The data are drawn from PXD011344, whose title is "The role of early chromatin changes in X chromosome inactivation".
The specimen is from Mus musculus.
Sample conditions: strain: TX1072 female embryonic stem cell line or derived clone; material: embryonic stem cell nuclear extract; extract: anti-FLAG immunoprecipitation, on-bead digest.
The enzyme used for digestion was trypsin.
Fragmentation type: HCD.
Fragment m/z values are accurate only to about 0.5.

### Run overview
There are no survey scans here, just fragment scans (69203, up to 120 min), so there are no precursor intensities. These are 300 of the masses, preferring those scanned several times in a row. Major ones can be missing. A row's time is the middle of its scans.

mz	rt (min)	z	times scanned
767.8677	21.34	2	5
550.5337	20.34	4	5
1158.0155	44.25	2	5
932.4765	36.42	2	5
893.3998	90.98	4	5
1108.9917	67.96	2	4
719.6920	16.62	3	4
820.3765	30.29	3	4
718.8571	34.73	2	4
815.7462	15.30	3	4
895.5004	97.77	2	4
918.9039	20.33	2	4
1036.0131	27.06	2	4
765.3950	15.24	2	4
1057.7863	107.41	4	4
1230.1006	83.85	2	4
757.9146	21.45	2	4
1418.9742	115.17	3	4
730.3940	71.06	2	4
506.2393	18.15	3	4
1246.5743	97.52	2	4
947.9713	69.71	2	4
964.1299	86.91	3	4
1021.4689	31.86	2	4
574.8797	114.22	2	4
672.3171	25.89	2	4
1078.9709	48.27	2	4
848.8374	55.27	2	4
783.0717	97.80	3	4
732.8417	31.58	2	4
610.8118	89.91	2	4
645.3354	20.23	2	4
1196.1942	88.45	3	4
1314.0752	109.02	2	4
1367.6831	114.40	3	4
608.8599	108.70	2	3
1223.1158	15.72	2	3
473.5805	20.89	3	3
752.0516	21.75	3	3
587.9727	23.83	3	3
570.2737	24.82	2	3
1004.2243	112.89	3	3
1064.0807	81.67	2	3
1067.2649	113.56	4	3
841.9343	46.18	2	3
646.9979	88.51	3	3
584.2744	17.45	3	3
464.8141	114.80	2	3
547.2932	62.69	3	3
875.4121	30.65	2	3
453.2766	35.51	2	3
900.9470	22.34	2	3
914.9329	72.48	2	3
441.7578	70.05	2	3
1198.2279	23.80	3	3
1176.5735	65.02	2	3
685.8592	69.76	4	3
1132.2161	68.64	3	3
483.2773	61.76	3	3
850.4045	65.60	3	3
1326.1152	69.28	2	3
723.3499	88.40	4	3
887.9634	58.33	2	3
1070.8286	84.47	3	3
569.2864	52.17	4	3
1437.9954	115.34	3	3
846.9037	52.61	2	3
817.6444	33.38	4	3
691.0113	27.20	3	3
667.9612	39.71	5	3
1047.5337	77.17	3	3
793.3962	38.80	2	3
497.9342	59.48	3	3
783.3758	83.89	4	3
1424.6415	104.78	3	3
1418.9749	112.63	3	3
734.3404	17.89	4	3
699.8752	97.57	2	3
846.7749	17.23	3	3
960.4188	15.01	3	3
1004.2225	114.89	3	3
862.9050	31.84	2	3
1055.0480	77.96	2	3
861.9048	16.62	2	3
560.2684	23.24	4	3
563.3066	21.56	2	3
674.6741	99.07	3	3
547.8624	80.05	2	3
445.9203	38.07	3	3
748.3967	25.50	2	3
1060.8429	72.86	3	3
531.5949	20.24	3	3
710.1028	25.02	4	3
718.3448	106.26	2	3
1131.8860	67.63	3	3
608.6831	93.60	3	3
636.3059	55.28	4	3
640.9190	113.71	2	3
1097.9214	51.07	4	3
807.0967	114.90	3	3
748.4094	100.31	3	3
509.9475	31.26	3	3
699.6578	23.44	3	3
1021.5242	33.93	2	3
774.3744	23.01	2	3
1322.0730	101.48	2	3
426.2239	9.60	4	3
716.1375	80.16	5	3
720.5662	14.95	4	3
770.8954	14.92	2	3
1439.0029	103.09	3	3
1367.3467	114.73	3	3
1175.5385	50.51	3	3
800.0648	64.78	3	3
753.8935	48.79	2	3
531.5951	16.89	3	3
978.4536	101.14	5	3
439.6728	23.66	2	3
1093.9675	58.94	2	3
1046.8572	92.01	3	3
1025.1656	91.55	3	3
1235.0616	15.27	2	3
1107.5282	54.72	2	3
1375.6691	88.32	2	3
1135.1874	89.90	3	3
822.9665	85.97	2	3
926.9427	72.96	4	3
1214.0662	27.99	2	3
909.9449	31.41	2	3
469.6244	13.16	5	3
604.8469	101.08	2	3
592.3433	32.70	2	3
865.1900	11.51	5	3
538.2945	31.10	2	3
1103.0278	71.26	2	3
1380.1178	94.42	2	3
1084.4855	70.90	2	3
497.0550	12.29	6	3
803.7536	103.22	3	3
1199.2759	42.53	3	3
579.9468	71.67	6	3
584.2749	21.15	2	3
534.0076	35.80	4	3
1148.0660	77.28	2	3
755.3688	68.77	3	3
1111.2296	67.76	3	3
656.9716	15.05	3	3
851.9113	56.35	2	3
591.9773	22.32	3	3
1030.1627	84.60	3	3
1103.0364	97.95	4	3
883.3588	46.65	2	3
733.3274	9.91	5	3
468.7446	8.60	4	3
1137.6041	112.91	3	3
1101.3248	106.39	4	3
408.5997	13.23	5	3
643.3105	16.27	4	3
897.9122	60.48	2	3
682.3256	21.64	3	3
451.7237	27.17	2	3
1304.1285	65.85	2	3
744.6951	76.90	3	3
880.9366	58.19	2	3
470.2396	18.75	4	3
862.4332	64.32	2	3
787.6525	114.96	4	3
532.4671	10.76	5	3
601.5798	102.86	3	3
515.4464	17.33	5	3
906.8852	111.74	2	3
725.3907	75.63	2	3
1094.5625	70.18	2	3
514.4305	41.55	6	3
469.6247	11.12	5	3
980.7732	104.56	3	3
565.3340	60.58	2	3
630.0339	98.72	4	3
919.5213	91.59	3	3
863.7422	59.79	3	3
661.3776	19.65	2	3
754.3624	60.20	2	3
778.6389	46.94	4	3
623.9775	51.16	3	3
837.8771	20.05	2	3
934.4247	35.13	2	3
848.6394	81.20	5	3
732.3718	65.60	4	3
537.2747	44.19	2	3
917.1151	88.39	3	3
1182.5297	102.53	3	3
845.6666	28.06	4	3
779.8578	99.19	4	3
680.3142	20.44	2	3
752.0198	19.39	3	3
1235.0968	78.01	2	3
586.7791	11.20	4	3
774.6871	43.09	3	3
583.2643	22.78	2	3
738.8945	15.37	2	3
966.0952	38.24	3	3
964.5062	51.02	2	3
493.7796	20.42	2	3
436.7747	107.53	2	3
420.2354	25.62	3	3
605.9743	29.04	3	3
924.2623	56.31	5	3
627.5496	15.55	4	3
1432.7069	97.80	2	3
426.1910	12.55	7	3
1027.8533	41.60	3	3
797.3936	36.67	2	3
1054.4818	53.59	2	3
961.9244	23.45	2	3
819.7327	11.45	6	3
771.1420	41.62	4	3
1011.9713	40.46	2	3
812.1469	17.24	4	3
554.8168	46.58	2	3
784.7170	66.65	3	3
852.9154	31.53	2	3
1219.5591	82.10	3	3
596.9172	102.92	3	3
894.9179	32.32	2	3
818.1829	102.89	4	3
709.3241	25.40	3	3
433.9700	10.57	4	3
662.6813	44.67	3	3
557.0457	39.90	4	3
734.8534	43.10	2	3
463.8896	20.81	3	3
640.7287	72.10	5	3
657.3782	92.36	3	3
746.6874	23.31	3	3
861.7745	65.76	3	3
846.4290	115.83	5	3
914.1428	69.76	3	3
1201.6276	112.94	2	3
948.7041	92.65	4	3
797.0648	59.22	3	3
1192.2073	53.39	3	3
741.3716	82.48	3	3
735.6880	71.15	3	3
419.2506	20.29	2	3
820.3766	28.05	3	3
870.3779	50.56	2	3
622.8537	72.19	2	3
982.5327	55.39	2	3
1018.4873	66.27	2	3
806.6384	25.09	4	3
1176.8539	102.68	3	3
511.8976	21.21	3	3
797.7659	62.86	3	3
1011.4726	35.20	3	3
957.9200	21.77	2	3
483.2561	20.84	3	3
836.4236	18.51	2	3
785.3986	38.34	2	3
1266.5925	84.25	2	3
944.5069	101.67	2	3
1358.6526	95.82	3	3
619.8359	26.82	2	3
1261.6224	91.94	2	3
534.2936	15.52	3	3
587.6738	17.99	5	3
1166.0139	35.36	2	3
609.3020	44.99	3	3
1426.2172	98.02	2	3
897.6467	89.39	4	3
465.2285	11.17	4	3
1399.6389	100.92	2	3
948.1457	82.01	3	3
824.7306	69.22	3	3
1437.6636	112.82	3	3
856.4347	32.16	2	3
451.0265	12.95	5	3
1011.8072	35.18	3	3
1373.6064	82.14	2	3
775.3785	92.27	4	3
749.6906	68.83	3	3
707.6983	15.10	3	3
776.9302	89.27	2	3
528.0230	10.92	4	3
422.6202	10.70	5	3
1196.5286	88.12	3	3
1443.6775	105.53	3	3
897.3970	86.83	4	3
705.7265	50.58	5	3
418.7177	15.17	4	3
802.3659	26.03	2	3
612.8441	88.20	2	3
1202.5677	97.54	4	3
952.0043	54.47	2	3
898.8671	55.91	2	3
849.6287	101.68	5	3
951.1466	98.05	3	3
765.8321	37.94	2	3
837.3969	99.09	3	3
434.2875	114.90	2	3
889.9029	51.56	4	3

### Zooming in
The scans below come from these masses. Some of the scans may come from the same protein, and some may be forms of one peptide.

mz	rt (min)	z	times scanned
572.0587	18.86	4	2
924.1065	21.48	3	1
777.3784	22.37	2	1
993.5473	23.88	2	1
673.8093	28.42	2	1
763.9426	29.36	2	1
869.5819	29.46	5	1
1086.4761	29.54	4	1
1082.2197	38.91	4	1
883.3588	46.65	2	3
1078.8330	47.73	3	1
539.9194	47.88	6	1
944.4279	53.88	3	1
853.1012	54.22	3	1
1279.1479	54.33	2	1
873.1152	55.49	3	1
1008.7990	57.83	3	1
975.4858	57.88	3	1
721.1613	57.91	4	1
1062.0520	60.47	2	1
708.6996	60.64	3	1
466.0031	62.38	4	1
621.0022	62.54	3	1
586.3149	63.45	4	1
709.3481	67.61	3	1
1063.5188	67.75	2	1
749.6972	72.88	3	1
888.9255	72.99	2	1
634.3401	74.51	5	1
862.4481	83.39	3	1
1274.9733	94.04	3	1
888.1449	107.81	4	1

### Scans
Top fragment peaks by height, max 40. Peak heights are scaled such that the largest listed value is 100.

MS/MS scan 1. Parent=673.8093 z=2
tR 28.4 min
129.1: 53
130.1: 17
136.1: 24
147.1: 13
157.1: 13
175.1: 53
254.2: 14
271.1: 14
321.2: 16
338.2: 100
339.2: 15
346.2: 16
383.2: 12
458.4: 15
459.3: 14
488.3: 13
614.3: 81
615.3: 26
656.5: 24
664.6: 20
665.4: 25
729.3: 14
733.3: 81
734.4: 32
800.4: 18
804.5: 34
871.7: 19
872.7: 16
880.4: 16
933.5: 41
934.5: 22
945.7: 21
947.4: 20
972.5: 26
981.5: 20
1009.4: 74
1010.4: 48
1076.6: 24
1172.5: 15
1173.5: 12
Fragment ions: 136.1 Y immonium; 157.1 y1-H2O; 175.1 y1; 254.2 b3-NH3; 271.1 b3; 321.2 y2-NH3; 338.2 y2; 383.2 b4-NH3; 614.3 y4; 615.3 y4 isotope; 729.3 y5; 733.3 b7; 734.4 b7 isotope; 800.4 y6; 880.4 b8; 947.4 y7; 981.5 a9; 1009.4 b9; 1010.4 b9 isotope; 1076.6 y8; 1172.5 b10; 1173.5 b10 isotope
Sequence: GGREFADFEYR - 0.99
Protein: Protein LSM14 homolog A (Lsm14a, Q8K2F8)

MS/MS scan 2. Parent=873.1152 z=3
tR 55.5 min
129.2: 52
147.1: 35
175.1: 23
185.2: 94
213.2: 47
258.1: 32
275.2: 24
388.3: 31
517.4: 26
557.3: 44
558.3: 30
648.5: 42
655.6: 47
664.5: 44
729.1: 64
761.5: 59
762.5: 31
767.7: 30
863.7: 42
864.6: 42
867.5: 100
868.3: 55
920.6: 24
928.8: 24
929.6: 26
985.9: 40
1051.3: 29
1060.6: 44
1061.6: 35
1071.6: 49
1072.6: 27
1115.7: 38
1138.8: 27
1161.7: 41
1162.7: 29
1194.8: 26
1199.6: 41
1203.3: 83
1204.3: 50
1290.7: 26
Fragment ions: 129.2 y1-H2O; 147.1 y1; 185.2 a2; 213.2 b2; 275.2 y2; 388.3 y3; 517.4 y4; 557.3 b5; 648.5 y5; 655.6 b11-H2O²⁺; 664.5 b11²⁺; 729.1 b12²⁺; 761.5 y6; 762.5 y6 isotope; 867.5 precursor-H2O³⁺; 928.8 b15²⁺; 985.9 b16²⁺; 1051.3 b17²⁺; 1060.6 y8; 1061.6 y8 isotope; 1071.6 b9; 1072.6 b9 isotope; 1115.7 b18²⁺; 1138.8 y18²⁺; 1161.7 y9; 1162.7 y9 isotope; 1199.6 b10; 1203.3 y19²⁺; 1290.7 y10
Sequence: VIETNRENDKQETWLLMELQK - 0.99
Protein: Desmoplakin (Dsp, E9Q557)

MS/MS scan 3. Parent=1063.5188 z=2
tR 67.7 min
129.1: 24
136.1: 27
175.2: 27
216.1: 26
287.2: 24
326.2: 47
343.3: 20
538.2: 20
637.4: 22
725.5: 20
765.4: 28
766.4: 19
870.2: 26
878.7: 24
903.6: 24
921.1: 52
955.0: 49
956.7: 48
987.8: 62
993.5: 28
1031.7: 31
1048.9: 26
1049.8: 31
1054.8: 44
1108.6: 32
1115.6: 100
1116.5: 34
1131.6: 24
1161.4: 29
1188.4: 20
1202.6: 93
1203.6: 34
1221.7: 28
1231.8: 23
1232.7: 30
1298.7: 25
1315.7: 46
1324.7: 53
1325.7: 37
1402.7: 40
Fragment ions: 136.1 Y immonium; 175.2 y1; 326.2 b3-H2O; 538.2 y4; 637.4 y5; 765.4 y6; 956.7 y16²⁺; 993.5 y8; 1054.8 precursor-H2O²⁺; 1108.6 y9; 1115.6 b10-H2O; 1116.5 b10-H2O isotope; 1221.7 y10; 1324.7 y11; 1325.7 y11 isotope
Sequence: LTEEETVCLDLDKVEAYR - 0.99
Protein: Desmoplakin (Dsp, E9Q557)

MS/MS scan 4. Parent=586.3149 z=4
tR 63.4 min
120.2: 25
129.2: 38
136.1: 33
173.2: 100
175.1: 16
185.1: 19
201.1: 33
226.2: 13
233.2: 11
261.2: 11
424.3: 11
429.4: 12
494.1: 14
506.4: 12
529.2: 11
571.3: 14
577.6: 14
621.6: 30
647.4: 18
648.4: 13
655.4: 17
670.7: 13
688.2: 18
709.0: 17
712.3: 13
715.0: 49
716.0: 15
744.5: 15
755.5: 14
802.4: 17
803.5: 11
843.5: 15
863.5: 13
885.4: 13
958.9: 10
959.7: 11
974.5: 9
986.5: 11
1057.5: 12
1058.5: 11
Fragment ions: 120.2 F immonium; 129.2 y1-H2O; 136.1 Y immonium; 173.2 a2; 201.1 b2; 494.1 y9²⁺; 571.3 y5; 621.6 y12²⁺; 670.7 y13²⁺ or b13-NH3²⁺; 715.0 y20³⁺; 744.5 y14²⁺; 885.4 y8; 958.9 y18²⁺; 974.5 a9; 986.5 y9; 1057.5 y10
Sequence: TVPKTVDNFVALATGEKGFGYK - 0.90
Protein: Peptidyl-prolyl cis-trans isomerase B (Ppib, P24369)

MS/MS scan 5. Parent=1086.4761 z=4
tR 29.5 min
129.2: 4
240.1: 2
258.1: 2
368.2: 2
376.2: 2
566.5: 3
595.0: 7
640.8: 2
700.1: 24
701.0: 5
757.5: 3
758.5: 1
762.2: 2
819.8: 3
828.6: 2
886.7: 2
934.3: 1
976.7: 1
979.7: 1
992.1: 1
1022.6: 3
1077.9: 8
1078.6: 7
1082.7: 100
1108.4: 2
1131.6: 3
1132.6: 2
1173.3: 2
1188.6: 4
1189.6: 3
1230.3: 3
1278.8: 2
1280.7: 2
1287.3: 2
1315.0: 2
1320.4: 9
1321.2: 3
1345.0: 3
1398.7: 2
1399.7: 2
Fragment ions: 129.2 y1-H2O; 368.2 b3-H2O; 566.5 y9²⁺; 595.0 y10²⁺; 700.1 y12²⁺; 757.5 y13²⁺; 1131.6 y9; 1132.6 y9 isotope; 1173.3 y21²⁺; 1188.6 y10; 1189.6 y10 isotope; 1230.3 y22²⁺; 1320.4 y37³⁺; 1345.0 y24²⁺; 1398.7 y12; 1399.7 y12 isotope
Sequence: QEKPVNGEDKGDSGVDTQNSEGNADEEDPLGPNCYYDKTK - 0.90
Protein: Protein LSM14 homolog A (Lsm14a, Q8K2F8)

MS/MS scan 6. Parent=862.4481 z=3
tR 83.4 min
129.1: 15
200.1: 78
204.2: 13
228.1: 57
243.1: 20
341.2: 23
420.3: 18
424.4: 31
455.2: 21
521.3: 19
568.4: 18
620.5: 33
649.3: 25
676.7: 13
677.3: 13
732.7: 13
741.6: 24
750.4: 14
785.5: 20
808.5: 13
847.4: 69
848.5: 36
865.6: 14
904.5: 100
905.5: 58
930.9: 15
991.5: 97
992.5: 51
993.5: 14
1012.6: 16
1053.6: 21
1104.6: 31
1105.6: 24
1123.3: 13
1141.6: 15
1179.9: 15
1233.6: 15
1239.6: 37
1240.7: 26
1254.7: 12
Fragment ions: 129.1 y1-H2O; 200.1 a2; 204.2 y2; 228.1 b2; 341.2 b3; 420.3 y4; 424.4 y9²⁺; 455.2 b4; 521.3 y5; 568.4 b5; 620.5 b11²⁺; 649.3 y7; 677.3 b12²⁺; 741.6 b13²⁺; 750.4 y8; 808.5 b7-NH3; 847.4 y9; 848.5 y9 isotope; 904.5 y10; 905.5 y10 isotope; 991.5 y11; 992.5 y11 isotope; 1053.6 b9; 1104.6 y12; 1105.6 y12 isotope; 1123.3 y22²⁺; 1179.9 y23²⁺; 1233.6 y13; 1239.6 b11; 1240.7 b11 isotope
Sequence: NILNIEKDLGELELSGPTGATTDGK - 0.99
Protein: Translation machinery-associated protein 16 (Tma16, Q9CR02)

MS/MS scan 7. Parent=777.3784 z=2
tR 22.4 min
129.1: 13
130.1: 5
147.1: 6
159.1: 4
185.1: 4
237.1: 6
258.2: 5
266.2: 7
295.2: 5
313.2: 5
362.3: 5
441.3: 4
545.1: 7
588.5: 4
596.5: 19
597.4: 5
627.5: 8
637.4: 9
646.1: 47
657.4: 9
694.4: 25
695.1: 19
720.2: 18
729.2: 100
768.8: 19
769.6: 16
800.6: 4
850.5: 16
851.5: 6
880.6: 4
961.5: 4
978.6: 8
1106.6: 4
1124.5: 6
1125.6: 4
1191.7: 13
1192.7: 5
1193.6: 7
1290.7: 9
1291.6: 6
Fragment ions: 129.1 y1-H2O; 147.1 y1; 258.2 y2-H2O; 545.1 b4; 588.5 y5; 657.4 b5-NH3; 880.6 y7; 1106.6 y9-H2O; 1124.5 y9; 1125.6 y9 isotope
Sequence: WDKDEYEKLAEK - 0.90
Protein: Zinc finger matrin-type protein 2 (Zmat2, Q9CPW7)

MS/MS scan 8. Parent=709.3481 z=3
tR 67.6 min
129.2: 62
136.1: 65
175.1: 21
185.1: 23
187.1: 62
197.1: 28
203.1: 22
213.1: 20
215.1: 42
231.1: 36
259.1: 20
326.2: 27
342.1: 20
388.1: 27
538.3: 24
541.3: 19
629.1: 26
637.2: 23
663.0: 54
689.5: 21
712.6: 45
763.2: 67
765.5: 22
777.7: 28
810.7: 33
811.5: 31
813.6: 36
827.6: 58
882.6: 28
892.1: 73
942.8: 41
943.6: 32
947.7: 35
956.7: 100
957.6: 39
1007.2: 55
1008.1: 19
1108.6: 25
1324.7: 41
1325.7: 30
Same neutral mass as scan 3, at another charge and at about the same time. The peaks in common include scan 3's y1, y4, y5, y6, y9, y11 and y16²⁺.
Fragment ions: 136.1 Y immonium; 175.1 y1; 187.1 a2; 197.1 b2-H2O; 215.1 b2; 326.2 b3-H2O; 538.3 y4; 637.2 y5; 663.0 y11²⁺; 712.6 y12²⁺; 763.2 y13²⁺; 765.5 y6; 827.6 y14²⁺; 892.1 y15²⁺; 956.7 y16²⁺; 1007.2 y17²⁺; 1108.6 y9; 1324.7 y11; 1325.7 y11 isotope
Sequence: LTEEETVCLDLDKVEAYR - 0.99
Protein: Desmoplakin (Dsp, E9Q557)

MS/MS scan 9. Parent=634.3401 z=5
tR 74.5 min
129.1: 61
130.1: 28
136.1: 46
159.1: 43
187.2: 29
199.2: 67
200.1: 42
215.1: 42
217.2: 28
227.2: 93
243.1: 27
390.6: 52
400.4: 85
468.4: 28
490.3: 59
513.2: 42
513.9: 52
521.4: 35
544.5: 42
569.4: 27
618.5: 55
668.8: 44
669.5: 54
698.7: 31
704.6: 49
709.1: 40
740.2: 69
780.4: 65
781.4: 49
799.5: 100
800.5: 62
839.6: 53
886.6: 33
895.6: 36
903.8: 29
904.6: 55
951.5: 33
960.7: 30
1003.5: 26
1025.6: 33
Fragment ions: 129.1 y1-H2O; 490.3 b4; 569.4 b5-H2O; 618.5 y11²⁺; 704.6 y13²⁺; 740.2 y14²⁺; 780.4 y6; 839.6 y16²⁺; 895.6 y7; 903.8 y17²⁺; 904.6 b8; 960.7 y18²⁺; 1003.5 b9
Sequence: KFITPESTVMLLEAQAATGGIIDPHRNEK selected as M+1 - 0.90
Protein: Desmoplakin (Dsp, E9Q557)

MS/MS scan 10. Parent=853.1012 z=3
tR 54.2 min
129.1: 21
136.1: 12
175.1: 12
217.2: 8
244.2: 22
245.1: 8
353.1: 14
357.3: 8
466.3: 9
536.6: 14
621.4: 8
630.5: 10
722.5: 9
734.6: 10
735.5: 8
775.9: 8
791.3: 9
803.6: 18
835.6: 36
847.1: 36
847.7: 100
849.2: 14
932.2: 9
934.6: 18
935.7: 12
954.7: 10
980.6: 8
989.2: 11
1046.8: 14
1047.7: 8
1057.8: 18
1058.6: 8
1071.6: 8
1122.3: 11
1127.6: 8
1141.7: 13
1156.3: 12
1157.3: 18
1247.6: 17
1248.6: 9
Fragment ions: 136.1 Y immonium; 175.1 y1; 621.4 y5; 630.5 y11²⁺; 722.5 y13-H2O²⁺; 734.6 y6; 791.3 b7-H2O or y21³⁺; 803.6 b15-H2O²⁺; 835.6 y7; 847.1 precursor-H2O³⁺; 934.6 y8; 935.7 y8 isotope; 989.2 y18²⁺; 1057.8 y19²⁺; 1071.6 y9; 1122.3 y20²⁺
Sequence: EGKEHDLSISSDSTHVTLYGLLR - 0.90
Protein: Oxysterol-binding protein-related protein 8 (Osbpl8, B9EJ86)

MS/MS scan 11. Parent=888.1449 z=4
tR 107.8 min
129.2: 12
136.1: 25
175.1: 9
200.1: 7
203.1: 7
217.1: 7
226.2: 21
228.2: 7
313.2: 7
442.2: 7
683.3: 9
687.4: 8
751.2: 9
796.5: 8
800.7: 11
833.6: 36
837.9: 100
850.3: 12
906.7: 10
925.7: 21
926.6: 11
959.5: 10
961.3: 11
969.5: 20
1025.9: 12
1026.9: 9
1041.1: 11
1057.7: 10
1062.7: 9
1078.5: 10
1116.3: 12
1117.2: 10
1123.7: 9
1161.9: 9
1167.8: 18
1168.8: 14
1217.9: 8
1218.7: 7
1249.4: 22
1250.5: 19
Fragment ions: no ion series assigned
Sequence: no confident match

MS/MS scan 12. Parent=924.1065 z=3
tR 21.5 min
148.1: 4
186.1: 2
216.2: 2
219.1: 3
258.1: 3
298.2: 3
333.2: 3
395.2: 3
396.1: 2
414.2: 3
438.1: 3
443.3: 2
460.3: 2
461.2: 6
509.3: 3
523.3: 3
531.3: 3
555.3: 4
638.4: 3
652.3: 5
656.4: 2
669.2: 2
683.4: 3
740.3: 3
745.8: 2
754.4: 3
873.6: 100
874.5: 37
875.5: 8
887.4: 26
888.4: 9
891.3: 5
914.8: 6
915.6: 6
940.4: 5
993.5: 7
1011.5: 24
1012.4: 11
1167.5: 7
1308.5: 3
Fragment ions: no ion series assigned
Sequence: unidentified

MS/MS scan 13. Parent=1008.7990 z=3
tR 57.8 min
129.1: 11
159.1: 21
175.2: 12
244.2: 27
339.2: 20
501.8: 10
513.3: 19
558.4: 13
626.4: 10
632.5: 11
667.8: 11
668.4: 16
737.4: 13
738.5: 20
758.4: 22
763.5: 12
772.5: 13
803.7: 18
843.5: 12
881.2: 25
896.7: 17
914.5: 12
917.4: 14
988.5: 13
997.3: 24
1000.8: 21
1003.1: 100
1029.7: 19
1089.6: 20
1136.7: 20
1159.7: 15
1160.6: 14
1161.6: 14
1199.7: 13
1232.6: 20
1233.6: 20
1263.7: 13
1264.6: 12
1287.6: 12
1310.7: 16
Fragment ions: 159.1 W immonium; 175.2 y1; 513.3 y4; 626.4 y5; 632.5 y11²⁺; 667.8 y12²⁺; 738.5 b12²⁺; 763.5 y6; 803.7 y15²⁺; 881.2 b15²⁺; 896.7 y16²⁺; 917.4 b7; 988.5 y18-H2O²⁺; 1199.7 b21²⁺; 1232.6 b10; 1263.7 y11; 1264.6 y11 isotope
Sequence: QQREEMDLMAWGVDAGSVEQHINSHR selected as M+1 - 0.85
Protein: Desmoplakin (Dsp, E9Q557)

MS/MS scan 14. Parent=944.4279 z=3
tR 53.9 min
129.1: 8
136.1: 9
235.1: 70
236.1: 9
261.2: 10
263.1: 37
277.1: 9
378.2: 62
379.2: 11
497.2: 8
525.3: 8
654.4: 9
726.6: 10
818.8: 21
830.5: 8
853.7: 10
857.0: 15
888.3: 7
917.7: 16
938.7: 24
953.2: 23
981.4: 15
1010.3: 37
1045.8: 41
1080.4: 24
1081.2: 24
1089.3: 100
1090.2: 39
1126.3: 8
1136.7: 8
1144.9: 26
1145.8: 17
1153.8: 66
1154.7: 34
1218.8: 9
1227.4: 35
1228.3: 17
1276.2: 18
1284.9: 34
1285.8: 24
Fragment ions: 129.1 y1-H2O; 235.1 a2; 261.2 y2; 263.1 b2; 378.2 b3; 379.2 b3 isotope; 497.2 a4; 525.3 b4; 654.4 b5; 726.6 y18³⁺; 818.8 y20³⁺; 830.5 y6; 853.7 y13²⁺; 857.0 y21³⁺; 917.7 y14²⁺; 953.2 y15²⁺; 1010.3 y16²⁺; 1045.8 y17²⁺; 1089.3 y18²⁺; 1153.8 y19²⁺; 1227.4 y20²⁺; 1284.9 y21²⁺
Sequence: DFDFESANAQFNKEEIDREFHNK selected as M+1 - 0.40; DFDFESAN[+0.9840]AQFNKEEIDREFHNK - 0.20; DFDFESANAQ[+0.9840]FNKEEIDREFHNK - 0.15; DFDFESANAQFN[+0.9840]KEEIDREFHNK - 0.10
Protein: Protein LSM14 homolog A (Lsm14a, Q8K2F8)

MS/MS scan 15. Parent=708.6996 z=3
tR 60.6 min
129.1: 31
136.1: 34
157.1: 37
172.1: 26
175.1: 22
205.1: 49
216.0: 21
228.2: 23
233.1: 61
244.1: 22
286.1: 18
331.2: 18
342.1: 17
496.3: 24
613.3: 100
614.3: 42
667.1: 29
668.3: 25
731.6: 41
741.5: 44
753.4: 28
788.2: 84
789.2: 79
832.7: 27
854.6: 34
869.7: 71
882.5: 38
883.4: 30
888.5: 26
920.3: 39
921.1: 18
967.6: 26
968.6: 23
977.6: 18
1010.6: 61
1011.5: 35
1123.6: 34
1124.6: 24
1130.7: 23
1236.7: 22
Fragment ions: 157.1 y1-H2O; 175.1 y1; 205.1 a2; 216.0 b2-NH3; 228.2 y2-H2O; 233.1 b2; 342.1 y6²⁺; 496.3 y4; 753.4 y7; 832.7 y16²⁺; 882.5 y8; 1010.6 y9; 1123.6 y10; 1124.6 y10 isotope; 1236.7 y11
Sequence: TMVQSPSGVILQEAADIHAR selected as M+1 - 0.70; TMVQ[+0.9840]SPSGVILQEAADIHAR - 0.10
Protein: Desmoplakin (Dsp, E9Q557)

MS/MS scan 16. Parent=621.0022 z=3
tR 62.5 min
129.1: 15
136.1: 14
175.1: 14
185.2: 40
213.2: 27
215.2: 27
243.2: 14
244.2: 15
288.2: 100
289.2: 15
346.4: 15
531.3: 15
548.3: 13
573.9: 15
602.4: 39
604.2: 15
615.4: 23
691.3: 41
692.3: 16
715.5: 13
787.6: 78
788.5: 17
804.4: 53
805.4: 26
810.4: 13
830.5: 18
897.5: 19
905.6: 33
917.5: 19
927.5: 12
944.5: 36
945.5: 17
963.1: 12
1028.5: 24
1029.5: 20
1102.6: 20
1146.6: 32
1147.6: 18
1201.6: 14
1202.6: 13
Fragment ions: 136.1 Y immonium; 175.1 y1; 243.2 a2; 288.2 y2; 346.4 b5²⁺; 531.3 y4; 573.9 b9²⁺; 602.4 y5; 691.3 b5; 692.3 b5 isotope; 715.5 y6; 787.6 b13²⁺; 804.4 b6; 805.4 b6 isotope; 830.5 y7; 917.5 b7; 927.5 y8-NH3; 944.5 y8; 945.5 y8 isotope; 1146.6 b9; 1147.6 b9 isotope
Sequence: NRYQELINDIAKDIR - 0.99
Protein: Ras GTPase-activating-like protein IQGAP1 (Iqgap1, Q9JKF1)

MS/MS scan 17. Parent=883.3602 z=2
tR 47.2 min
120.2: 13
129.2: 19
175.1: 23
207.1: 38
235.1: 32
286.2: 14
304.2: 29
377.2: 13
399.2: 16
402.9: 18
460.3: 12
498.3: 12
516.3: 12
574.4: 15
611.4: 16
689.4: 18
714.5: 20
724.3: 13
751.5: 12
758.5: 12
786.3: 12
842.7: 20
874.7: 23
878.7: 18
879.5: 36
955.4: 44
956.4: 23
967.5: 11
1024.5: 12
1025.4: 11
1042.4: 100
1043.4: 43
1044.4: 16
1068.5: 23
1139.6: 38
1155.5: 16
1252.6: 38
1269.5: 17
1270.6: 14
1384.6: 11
Fragment ions: 120.2 F immonium; 175.1 y1; 207.1 a2; 235.1 b2; 286.2 y2-H2O; 304.2 y2; 460.3 y3; 574.4 y4; 611.4 b5; 689.4 y5; 724.3 b6; 786.3 y6-H2O; 874.7 precursor-H2O²⁺; 955.4 y7; 956.4 y7 isotope; 1042.4 y8; 1043.4 y8 isotope; 1155.5 y9; 1269.5 y10; 1270.6 y10 isotope; 1384.6 y11
Sequence: SFFDNISC[+47.9847]DDNRER - 0.85
Protein: Protein LSM14 homolog A (Lsm14a, Q8K2F8)

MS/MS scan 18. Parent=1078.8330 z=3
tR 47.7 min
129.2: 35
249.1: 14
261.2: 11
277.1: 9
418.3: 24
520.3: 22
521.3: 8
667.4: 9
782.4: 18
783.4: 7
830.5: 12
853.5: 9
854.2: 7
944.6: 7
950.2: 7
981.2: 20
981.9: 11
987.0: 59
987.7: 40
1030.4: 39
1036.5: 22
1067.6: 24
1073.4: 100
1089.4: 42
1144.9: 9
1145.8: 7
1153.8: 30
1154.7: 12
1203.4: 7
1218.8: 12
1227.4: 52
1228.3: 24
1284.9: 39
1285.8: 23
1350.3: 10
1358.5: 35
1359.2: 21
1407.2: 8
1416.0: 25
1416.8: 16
Fragment ions: 129.2 y1-H2O; 249.1 a2; 261.2 y2; 277.1 b2; 520.3 b4; 521.3 b4 isotope; 667.4 b5; 782.4 b6; 783.4 b6 isotope; 830.5 y6; 853.5 y13²⁺; 987.0 y24³⁺; 1036.5 y17-H2O²⁺; 1089.4 y18²⁺ or b18²⁺; 1153.8 y19²⁺; 1203.4 b20²⁺; 1227.4 y20²⁺; 1284.9 y21²⁺; 1358.5 y22²⁺; 1416.0 y23²⁺
Sequence: FEKDFDFESANAQFNKEEIDREFHNK - 0.90
Protein: Protein LSM14 homolog A (Lsm14a, Q8K2F8)

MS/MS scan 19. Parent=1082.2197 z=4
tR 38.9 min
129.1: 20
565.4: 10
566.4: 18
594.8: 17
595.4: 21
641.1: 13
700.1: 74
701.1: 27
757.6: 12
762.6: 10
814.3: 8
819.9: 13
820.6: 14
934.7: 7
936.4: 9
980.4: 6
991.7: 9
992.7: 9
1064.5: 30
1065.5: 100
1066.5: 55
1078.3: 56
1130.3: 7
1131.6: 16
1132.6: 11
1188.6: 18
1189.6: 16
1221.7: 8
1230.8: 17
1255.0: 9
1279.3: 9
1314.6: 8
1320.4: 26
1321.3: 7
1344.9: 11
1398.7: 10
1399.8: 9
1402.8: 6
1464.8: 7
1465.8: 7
Against scan 5, this peptide measures about 17.03 Da lighter. Shared peaks include scan 5's y9, y9²⁺, y10, y10²⁺, y12, y12²⁺, y13²⁺ and y24²⁺.
Fragment ions: 129.1 y1-H2O; 565.4 b5; 566.4 y9²⁺; 594.8 y10²⁺; 641.1 b12²⁺; 700.1 y12²⁺; 757.6 y13²⁺; 762.6 b15²⁺; 814.3 b24³⁺; 819.9 b16²⁺; 934.7 b18²⁺; 980.4 b9; 991.7 b19²⁺; 1131.6 y9; 1132.6 y9 isotope; 1188.6 y10; 1189.6 y10 isotope; 1255.0 y35³⁺; 1279.3 b36³⁺; 1344.9 y24²⁺; 1398.7 y12; 1399.8 y12 isotope; 1464.8 b28²⁺
Sequence: [-17.0265]-QEKPVNGEDKGDSGVDTQNSEGNADEEDPLGPNCYYDKTK - 0.90
Protein: Protein LSM14 homolog A (Lsm14a, Q8K2F8)

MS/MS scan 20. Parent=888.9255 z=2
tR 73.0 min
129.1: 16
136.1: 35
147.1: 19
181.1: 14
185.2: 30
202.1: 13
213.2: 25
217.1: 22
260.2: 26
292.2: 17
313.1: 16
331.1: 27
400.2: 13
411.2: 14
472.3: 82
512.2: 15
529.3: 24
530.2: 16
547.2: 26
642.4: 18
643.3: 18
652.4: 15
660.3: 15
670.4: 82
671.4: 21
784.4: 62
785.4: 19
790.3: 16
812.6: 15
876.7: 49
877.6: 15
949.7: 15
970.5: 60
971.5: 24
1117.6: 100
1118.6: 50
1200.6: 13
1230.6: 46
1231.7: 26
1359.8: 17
Fragment ions: 129.1 y1-H2O; 147.1 y1; 217.1 b2; 260.2 y2; 313.1 b3-H2O; 331.1 b3; 400.2 b4-H2O; 472.3 y4; 529.3 b5-H2O; 547.2 b5; 642.4 b6-H2O; 652.4 y6-H2O; 660.3 b6; 670.4 y6; 671.4 y6 isotope; 784.4 y7; 785.4 y7 isotope; 790.3 b7-NH3; 970.5 y8; 971.5 y8 isotope; 1117.6 y9; 1118.6 y9 isotope; 1230.6 y10; 1231.7 y10 isotope; 1359.8 y11
Sequence: TDNSEIFWNPTPDIK - 0.99
Protein: Oxysterol-binding protein-related protein 8 (Osbpl8, B9EJ86)

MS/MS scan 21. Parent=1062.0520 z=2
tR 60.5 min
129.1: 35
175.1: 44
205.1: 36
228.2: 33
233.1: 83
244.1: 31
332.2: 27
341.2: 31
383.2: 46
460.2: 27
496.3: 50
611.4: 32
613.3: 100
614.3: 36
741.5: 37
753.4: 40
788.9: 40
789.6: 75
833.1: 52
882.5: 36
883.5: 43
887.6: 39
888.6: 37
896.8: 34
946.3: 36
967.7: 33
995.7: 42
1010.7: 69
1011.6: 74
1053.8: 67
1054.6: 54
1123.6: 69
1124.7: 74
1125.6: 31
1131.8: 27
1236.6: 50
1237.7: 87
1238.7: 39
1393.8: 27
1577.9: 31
Fragment ions: 175.1 y1; 205.1 a2; 228.2 y2-H2O; 233.1 b2; 332.2 b3; 383.2 y3; 460.2 b4; 496.3 y4; 611.4 y5; 753.4 y7; 788.9 y15²⁺; 882.5 y8; 887.6 b9; 896.8 y17²⁺; 946.3 y18²⁺; 1010.7 y9; 1011.6 y19²⁺; 1123.6 y10; 1236.6 y11
Sequence: TMVQSPSGVILQEAADIHAR - 0.99
Protein: Desmoplakin (Dsp, E9Q557)

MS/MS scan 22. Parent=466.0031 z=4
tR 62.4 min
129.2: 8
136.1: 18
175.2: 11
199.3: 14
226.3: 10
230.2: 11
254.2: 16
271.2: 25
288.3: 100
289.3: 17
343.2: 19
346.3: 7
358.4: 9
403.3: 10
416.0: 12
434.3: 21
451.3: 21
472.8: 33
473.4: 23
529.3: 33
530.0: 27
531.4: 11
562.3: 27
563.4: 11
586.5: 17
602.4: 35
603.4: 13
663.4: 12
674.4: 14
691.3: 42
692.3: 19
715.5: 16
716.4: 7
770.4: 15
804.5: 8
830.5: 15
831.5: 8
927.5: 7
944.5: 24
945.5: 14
Same neutral mass as scan 16, in a different charge state and at about the same time. The peaks in common include scan 16's b6, y1, y2, y4, y5, y6, y7 and y8.
Fragment ions: 136.1 Y immonium; 175.2 y1; 254.2 b2-NH3; 271.2 b2; 288.3 y2; 346.3 b5²⁺; 358.4 y6²⁺; 403.3 y3; 416.0 y7²⁺; 434.3 b3; 472.8 y8²⁺; 529.3 y9²⁺; 531.4 y4; 562.3 b4; 563.4 b4 isotope; 602.4 y5; 603.4 y5 isotope; 663.4 a5; 674.4 b5-NH3; 691.3 b5; 692.3 b5 isotope; 715.5 y6; 716.4 y6 isotope; 804.5 b6; 830.5 y7; 831.5 y7 isotope; 927.5 y8-NH3; 944.5 y8; 945.5 y8 isotope
Sequence: NRYQELINDIAKDIR - 0.99
Protein: Ras GTPase-activating-like protein IQGAP1 (Iqgap1, Q9JKF1)

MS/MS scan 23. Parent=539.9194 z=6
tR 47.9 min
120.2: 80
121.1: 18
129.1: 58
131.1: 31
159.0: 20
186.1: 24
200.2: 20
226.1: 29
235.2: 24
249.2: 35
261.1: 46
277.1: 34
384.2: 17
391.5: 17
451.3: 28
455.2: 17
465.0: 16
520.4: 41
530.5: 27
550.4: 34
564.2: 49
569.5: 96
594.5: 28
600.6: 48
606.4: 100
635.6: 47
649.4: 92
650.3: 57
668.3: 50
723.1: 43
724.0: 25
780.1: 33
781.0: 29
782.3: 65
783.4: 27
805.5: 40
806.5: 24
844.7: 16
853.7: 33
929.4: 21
Same neutral mass as scan 18, at another charge and at about the same time. Recurring here: that scan's b2, b4, b6, y2 and y13²⁺.
Fragment ions: 120.2 F immonium; 129.1 y1-H2O; 131.1 y2²⁺; 249.2 a2; 261.1 y2; 277.1 b2; 520.4 b4; 569.5 y13³⁺; 594.5 y9²⁺; 723.1 y11²⁺; 780.1 y12²⁺; 782.3 b6; 783.4 b6 isotope; 844.7 y13-H2O²⁺; 853.7 y13²⁺; 929.4 b7
Sequence: FEKDFDFESANAQFNKEEIDREFHNK - 0.90
Protein: Protein LSM14 homolog A (Lsm14a, Q8K2F8)

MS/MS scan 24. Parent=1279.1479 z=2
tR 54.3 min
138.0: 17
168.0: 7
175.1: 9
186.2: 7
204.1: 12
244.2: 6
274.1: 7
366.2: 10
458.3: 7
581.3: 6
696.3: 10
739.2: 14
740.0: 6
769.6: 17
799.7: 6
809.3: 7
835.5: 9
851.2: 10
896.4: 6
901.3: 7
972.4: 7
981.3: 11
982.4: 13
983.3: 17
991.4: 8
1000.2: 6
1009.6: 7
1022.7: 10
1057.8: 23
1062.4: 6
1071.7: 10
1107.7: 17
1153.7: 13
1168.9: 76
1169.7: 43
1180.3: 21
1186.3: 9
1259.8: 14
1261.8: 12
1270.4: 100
The same neutral mass as scan 10, in a different charge state and at about the same time. Recurring here: scan 10's y1, y7, y9 and y19²⁺.
Fragment ions: 175.1 y1; 458.3 y4; 581.3 b5; 696.3 b6; 809.3 b7; 835.5 y7; 896.4 b8; 991.4 b9-H2O; 1009.6 b9; 1057.8 y19²⁺; 1071.7 y9; 1186.3 y21²⁺; 1259.8 y11; 1270.4 precursor-H2O²⁺
Sequence: EGKEHDLSISSDSTHVTLYGLLR - 0.99
Protein: Oxysterol-binding protein-related protein 8 (Osbpl8, B9EJ86)

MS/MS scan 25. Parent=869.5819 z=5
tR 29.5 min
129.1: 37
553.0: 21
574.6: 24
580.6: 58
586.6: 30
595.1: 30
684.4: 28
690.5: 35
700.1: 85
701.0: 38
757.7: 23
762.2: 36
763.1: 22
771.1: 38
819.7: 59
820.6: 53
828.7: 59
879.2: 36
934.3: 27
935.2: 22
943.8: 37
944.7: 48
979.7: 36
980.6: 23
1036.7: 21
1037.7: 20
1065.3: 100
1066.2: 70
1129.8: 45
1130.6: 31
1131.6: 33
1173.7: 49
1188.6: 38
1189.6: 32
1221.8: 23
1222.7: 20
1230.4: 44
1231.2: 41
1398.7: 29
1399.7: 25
Fragment ions: 129.1 y1-H2O; 595.1 y10²⁺; 700.1 y12²⁺; 757.7 y13²⁺; 771.1 b15²⁺; 828.7 b16²⁺; 879.2 b17²⁺; 1036.7 y18²⁺; 1129.8 y20²⁺; 1131.6 y9; 1188.6 y10; 1189.6 y10 isotope; 1230.4 y22²⁺; 1398.7 y12; 1399.7 y12 isotope
Sequence: QEKPVNGEDKGDSGVDTQNSEGNADEEDPLGPNCYYDKTK selected as M+1 - 0.25; QEKPVNGEDKGDSGVDTQNSEGN[+0.9840]ADEEDPLGPNCYYDKTK - 0.20; QEKPVN[+0.9840]GEDKGDSGVDTQNSEGNADEEDPLGPNCYYDKTK - 0.15; Q[+0.9840]EKPVNGEDKGDSGVDTQNSEGNADEEDPLGPNCYYDKTK - 0.10
Protein: Protein LSM14 homolog A (Lsm14a, Q8K2F8), if the peptide is right

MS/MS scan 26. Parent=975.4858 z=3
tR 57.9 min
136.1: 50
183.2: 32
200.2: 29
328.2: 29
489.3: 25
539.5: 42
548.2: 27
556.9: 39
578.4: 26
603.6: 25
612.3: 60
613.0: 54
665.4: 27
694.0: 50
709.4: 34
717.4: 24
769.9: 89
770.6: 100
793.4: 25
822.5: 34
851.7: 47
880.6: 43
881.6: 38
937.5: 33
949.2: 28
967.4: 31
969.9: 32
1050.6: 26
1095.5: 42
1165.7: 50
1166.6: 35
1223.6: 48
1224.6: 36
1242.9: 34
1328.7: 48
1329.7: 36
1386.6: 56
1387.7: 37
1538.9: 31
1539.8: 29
Fragment ions: 136.1 Y immonium; 200.2 b2; 328.2 b3; 548.2 b10²⁺; 578.4 b5; 603.6 b11-H2O²⁺; 612.3 b11²⁺; 665.4 b6; 694.0 b12²⁺; 709.4 y6; 769.9 y13²⁺; 793.4 b7; 822.5 y7; 851.7 y14²⁺; 880.6 b15²⁺; 937.5 y8; 967.4 b9; 969.9 precursor-H2O³⁺; 1050.6 y9; 1095.5 b10; 1165.7 y10; 1166.6 y10 isotope; 1223.6 b11; 1224.6 b11 isotope; 1242.9 y21²⁺; 1328.7 y11; 1329.7 y11 isotope; 1386.6 b12; 1387.7 b12 isotope; 1538.9 y13; 1539.8 y13 isotope
Sequence: AQQIHSQSSQQYPLYDLDLGKFTEK - 0.99
Protein: Desmoplakin (Dsp, E9Q557)

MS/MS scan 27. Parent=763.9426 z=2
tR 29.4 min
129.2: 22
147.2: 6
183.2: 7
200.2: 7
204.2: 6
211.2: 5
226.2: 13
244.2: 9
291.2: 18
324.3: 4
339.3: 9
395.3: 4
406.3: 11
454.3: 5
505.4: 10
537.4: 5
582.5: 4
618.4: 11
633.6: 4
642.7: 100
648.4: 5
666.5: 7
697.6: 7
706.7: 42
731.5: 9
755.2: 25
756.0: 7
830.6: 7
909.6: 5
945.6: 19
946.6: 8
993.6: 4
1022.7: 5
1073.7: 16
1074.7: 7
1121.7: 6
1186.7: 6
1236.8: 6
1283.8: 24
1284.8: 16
Fragment ions: 129.2 y1-H2O; 147.2 y1; 204.2 y2; 226.2 b2-H2O; 244.2 b2; 291.2 y3; 324.3 b3-NH3; 406.3 y4; 454.3 b4; 505.4 y5; 537.4 y10²⁺; 582.5 b5; 618.4 y6; 633.6 y12-H2O²⁺; 642.7 y12²⁺; 706.7 y13²⁺; 731.5 y7; 755.2 precursor-H2O²⁺; 830.6 y8; 909.6 b8; 945.6 y9; 946.6 y9 isotope; 1022.7 b9; 1073.7 y10; 1074.7 y10 isotope; 1121.7 b10; 1186.7 y11; 1236.8 b11; 1283.8 y12; 1284.8 y12 isotope
Sequence: DKPLKDVIIVDSGK - 0.99
Protein: Peptidyl-prolyl cis-trans isomerase B (Ppib, P24369)

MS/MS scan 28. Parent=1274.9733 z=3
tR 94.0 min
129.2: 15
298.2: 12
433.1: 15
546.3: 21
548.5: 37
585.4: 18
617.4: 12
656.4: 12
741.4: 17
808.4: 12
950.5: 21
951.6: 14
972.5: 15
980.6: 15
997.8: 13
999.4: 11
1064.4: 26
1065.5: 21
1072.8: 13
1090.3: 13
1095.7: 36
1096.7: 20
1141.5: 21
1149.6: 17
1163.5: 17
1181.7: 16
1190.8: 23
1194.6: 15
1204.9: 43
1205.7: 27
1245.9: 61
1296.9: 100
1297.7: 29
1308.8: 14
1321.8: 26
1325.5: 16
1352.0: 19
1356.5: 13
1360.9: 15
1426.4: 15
Fragment ions: 546.3 b5; 585.4 y5; 656.4 y6; 950.5 y8; 951.6 y8 isotope; 972.5 b9; 980.6 y18-H2O²⁺; 1064.4 y9; 1065.5 y9 isotope; 1163.5 y10; 1181.7 y22-H2O²⁺; 1190.8 y22²⁺; 1296.9 y24²⁺; 1321.8 y12 or b25-H2O²⁺; 1360.9 y25²⁺; 1426.4 y26²⁺
Sequence: LIDFGIANQMQPDTTSIVKDSQVGTVNYMAPEAIR - 0.90
Protein: Dual specificity protein kinase TTK (Ttk, P35761)

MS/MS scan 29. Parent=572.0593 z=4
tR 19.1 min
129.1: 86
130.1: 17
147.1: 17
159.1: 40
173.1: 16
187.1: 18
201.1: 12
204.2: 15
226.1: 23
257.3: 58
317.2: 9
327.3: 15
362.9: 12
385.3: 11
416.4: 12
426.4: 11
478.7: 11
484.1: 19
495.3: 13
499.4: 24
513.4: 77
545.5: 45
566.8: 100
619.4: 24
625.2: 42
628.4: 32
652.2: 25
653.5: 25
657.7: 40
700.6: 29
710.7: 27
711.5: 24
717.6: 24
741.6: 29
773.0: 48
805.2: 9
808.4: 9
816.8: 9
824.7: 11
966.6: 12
Fragment ions: 129.1 y1-H2O; 147.1 y1; 159.1 a2; 187.1 b2; 257.3 y4²⁺; 327.3 b6²⁺; 362.9 b7²⁺; 416.4 y3; 478.7 y12³⁺; 484.1 y8²⁺; 495.3 y4-H2O; 513.4 y4; 628.4 y5; 653.5 b6; 657.7 y17³⁺; 717.6 y12²⁺; 741.6 y6; 773.0 b14²⁺; 824.7 y15-H3PO4²⁺; 966.6 y8
Sequence: SVKPQLAQGRSS[+79.9663]PQLDPLRK - 0.75; SVKPQLAQGRS[+79.9663]SPQLDPLRK - 0.20
The fragments leave the site open.
Protein: Protein LSM14 homolog A (Lsm14a, Q8K2F8)

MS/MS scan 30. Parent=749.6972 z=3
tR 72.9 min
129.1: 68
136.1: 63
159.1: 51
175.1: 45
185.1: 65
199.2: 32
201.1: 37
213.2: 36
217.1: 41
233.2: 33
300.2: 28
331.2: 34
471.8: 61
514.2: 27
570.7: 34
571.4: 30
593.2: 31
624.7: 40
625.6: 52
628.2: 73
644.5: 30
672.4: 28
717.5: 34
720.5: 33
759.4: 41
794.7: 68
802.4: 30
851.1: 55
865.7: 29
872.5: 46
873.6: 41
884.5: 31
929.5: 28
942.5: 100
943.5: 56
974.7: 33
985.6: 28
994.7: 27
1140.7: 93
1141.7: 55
Against scan 20, this peptide measures about 470.23 Da heavier. The peaks in common include that scan's b2 and b3. Shifted by that mass: that scan's y4 to 942.5 (y7 here), y6 to 1140.7 (y9 here).
Fragment ions: 159.1 W immonium; 175.1 y1; 217.1 b2; 300.2 y4-H2O²⁺; 331.2 b3; 471.8 y7²⁺; 570.7 y9²⁺; 628.2 y10²⁺; 644.5 b11-H2O²⁺; 759.4 b13²⁺; 794.7 y12²⁺; 851.1 y13²⁺; 942.5 y7; 943.5 y7 isotope; 1140.7 y9; 1141.7 y9 isotope
Sequence: TDNSEIFWNPTPDIKQWR - 0.99
Protein: Oxysterol-binding protein-related protein 8 (Osbpl8, B9EJ86)

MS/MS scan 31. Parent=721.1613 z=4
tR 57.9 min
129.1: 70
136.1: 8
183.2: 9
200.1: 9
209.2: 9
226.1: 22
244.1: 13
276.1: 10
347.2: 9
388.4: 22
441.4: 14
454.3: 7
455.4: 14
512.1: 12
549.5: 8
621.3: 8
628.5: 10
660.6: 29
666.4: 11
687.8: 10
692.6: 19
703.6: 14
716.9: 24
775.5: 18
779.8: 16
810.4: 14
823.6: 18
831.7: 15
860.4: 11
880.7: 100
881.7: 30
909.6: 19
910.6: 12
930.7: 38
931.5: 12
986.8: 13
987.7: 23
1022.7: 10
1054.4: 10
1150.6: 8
Compared with scan 27, the neutral mass is about 1354.75 Da heavier. Shared peaks include that scan's b2, b4, b8 and b9.
Fragment ions: 226.1 b2-H2O; 244.1 b2; 276.1 y2; 347.2 y3; 388.4 y7²⁺; 454.3 b4; 512.1 b9²⁺; 549.5 y15³⁺; 716.9 precursor-H2O⁴⁺; 775.5 y7; 779.8 y14²⁺; 810.4 y22³⁺; 823.6 y15²⁺; 880.7 y24³⁺ or y16²⁺; 909.6 b8; 910.6 b8 isotope; 930.7 y17²⁺; 1022.7 b9; 1054.4 b19²⁺; 1150.6 y21²⁺
Sequence: DKPLKDVIIVDSGKIEVEKPFAIAKE - 0.99
Protein: Peptidyl-prolyl cis-trans isomerase B (Ppib, P24369)

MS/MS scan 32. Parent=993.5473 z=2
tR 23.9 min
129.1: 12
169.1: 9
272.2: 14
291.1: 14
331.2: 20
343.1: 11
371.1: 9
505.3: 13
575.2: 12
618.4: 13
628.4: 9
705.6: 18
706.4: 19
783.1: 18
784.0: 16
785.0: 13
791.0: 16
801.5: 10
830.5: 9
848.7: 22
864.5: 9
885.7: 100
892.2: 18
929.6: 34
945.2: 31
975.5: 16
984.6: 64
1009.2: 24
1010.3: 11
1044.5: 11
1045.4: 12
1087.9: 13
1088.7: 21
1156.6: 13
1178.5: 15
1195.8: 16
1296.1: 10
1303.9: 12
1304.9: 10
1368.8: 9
Relative to scan 27, this peptide measures about 459.21 Da heavier. Recurring here: that scan's y3, y5, y6, y8 and y13²⁺. Moved by the same mass: scan 27's b8 to 1368.8 (b12 here).
Fragment ions: 129.1 y1-H2O; 291.1 y3; 505.3 y5; 575.2 b5; 618.4 y6; 628.4 b11²⁺; 706.4 y13²⁺; 791.0 b14²⁺; 830.5 y8; 848.7 b15²⁺; 885.7 y16²⁺; 892.2 b16²⁺; 984.6 precursor-H2O²⁺; 1156.6 b10; 1368.8 b12
Sequence: TDSRDKPLKDVIIVDSGK - 0.99
Protein: Peptidyl-prolyl cis-trans isomerase B (Ppib, P24369)

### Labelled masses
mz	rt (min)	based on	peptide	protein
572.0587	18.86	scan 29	SVKPQLAQGRSS[+79.9663]PQLDPLRK (site uncertain)	Lsm14a
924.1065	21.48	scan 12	unknown	-
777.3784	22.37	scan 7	WDKDEYEKLAEK	Zmat2
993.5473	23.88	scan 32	TDSRDKPLKDVIIVDSGK	Ppib
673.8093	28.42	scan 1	GGREFADFEYR	Lsm14a
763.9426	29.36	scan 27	DKPLKDVIIVDSGK	Ppib
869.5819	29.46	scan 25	QEKPVNGEDKGDSGVDTQNSEGNADEEDPLGPNCYYDKTK selected as M+1 (only a guess)	Lsm14a, if the peptide is right
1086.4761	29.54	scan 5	QEKPVNGEDKGDSGVDTQNSEGNADEEDPLGPNCYYDKTK	Lsm14a
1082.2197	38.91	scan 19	[-17.0265]-QEKPVNGEDKGDSGVDTQNSEGNADEEDPLGPNCYYDKTK	Lsm14a
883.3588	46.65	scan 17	SFFDNISC[+47.9847]DDNRER	Lsm14a
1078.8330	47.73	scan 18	FEKDFDFESANAQFNKEEIDREFHNK	Lsm14a
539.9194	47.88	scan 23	FEKDFDFESANAQFNKEEIDREFHNK	Lsm14a
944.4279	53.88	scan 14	DFDFESANAQFNKEEIDREFHNK selected as M+1 (modification uncertain)	Lsm14a
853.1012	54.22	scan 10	EGKEHDLSISSDSTHVTLYGLLR	Osbpl8
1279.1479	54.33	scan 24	EGKEHDLSISSDSTHVTLYGLLR	Osbpl8
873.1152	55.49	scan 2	VIETNRENDKQETWLLMELQK	Dsp
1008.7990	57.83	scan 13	QQREEMDLMAWGVDAGSVEQHINSHR selected as M+1	Dsp
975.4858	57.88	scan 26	AQQIHSQSSQQYPLYDLDLGKFTEK	Dsp
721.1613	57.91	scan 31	DKPLKDVIIVDSGKIEVEKPFAIAKE	Ppib
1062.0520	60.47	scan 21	TMVQSPSGVILQEAADIHAR	Dsp
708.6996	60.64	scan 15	TMVQSPSGVILQEAADIHAR selected as M+1 (modification uncertain)	Dsp
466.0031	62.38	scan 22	NRYQELINDIAKDIR	Iqgap1
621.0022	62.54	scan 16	NRYQELINDIAKDIR	Iqgap1
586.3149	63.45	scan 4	TVPKTVDNFVALATGEKGFGYK	Ppib
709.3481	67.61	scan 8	LTEEETVCLDLDKVEAYR	Dsp
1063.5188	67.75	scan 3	LTEEETVCLDLDKVEAYR	Dsp
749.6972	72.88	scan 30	TDNSEIFWNPTPDIKQWR	Osbpl8
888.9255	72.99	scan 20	TDNSEIFWNPTPDIK	Osbpl8
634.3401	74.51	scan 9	KFITPESTVMLLEAQAATGGIIDPHRNEK selected as M+1	Dsp
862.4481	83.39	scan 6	NILNIEKDLGELELSGPTGATTDGK	Tma16
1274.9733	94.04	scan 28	LIDFGIANQMQPDTTSIVKDSQVGTVNYMAPEAIR	Ttk
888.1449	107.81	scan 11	unknown	-

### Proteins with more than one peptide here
- Scans 1, 5, 14, 17, 18, 19, 23 and 29: 6 peptides of Protein LSM14 homolog A (Lsm14a, Q8K2F8). These scans cover residues 172-191, 291-316, 327-380 and 445-455 of its 462 residues. Scan 25 may belong here too.
- Scans 2, 3, 8, 9, 13, 15, 21 and 26: 6 peptides of Desmoplakin (Dsp, E9Q557). These scans cover residues 209-234, 666-686, 803-820, 847-871, 995-1014 and 2050-2078 of its 2883 residues.
- Scans 4, 27, 31 and 32: 4 peptides of Peptidyl-prolyl cis-trans isomerase B (Ppib, P24369). These scans cover residues 68-89 and 187-216 of its 216 residues.
- Scans 10, 20, 24 and 30: 3 peptides of Oxysterol-binding protein-related protein 8 (Osbpl8, B9EJ86). These scans cover residues 277-299 and 650-667 of its 889 residues.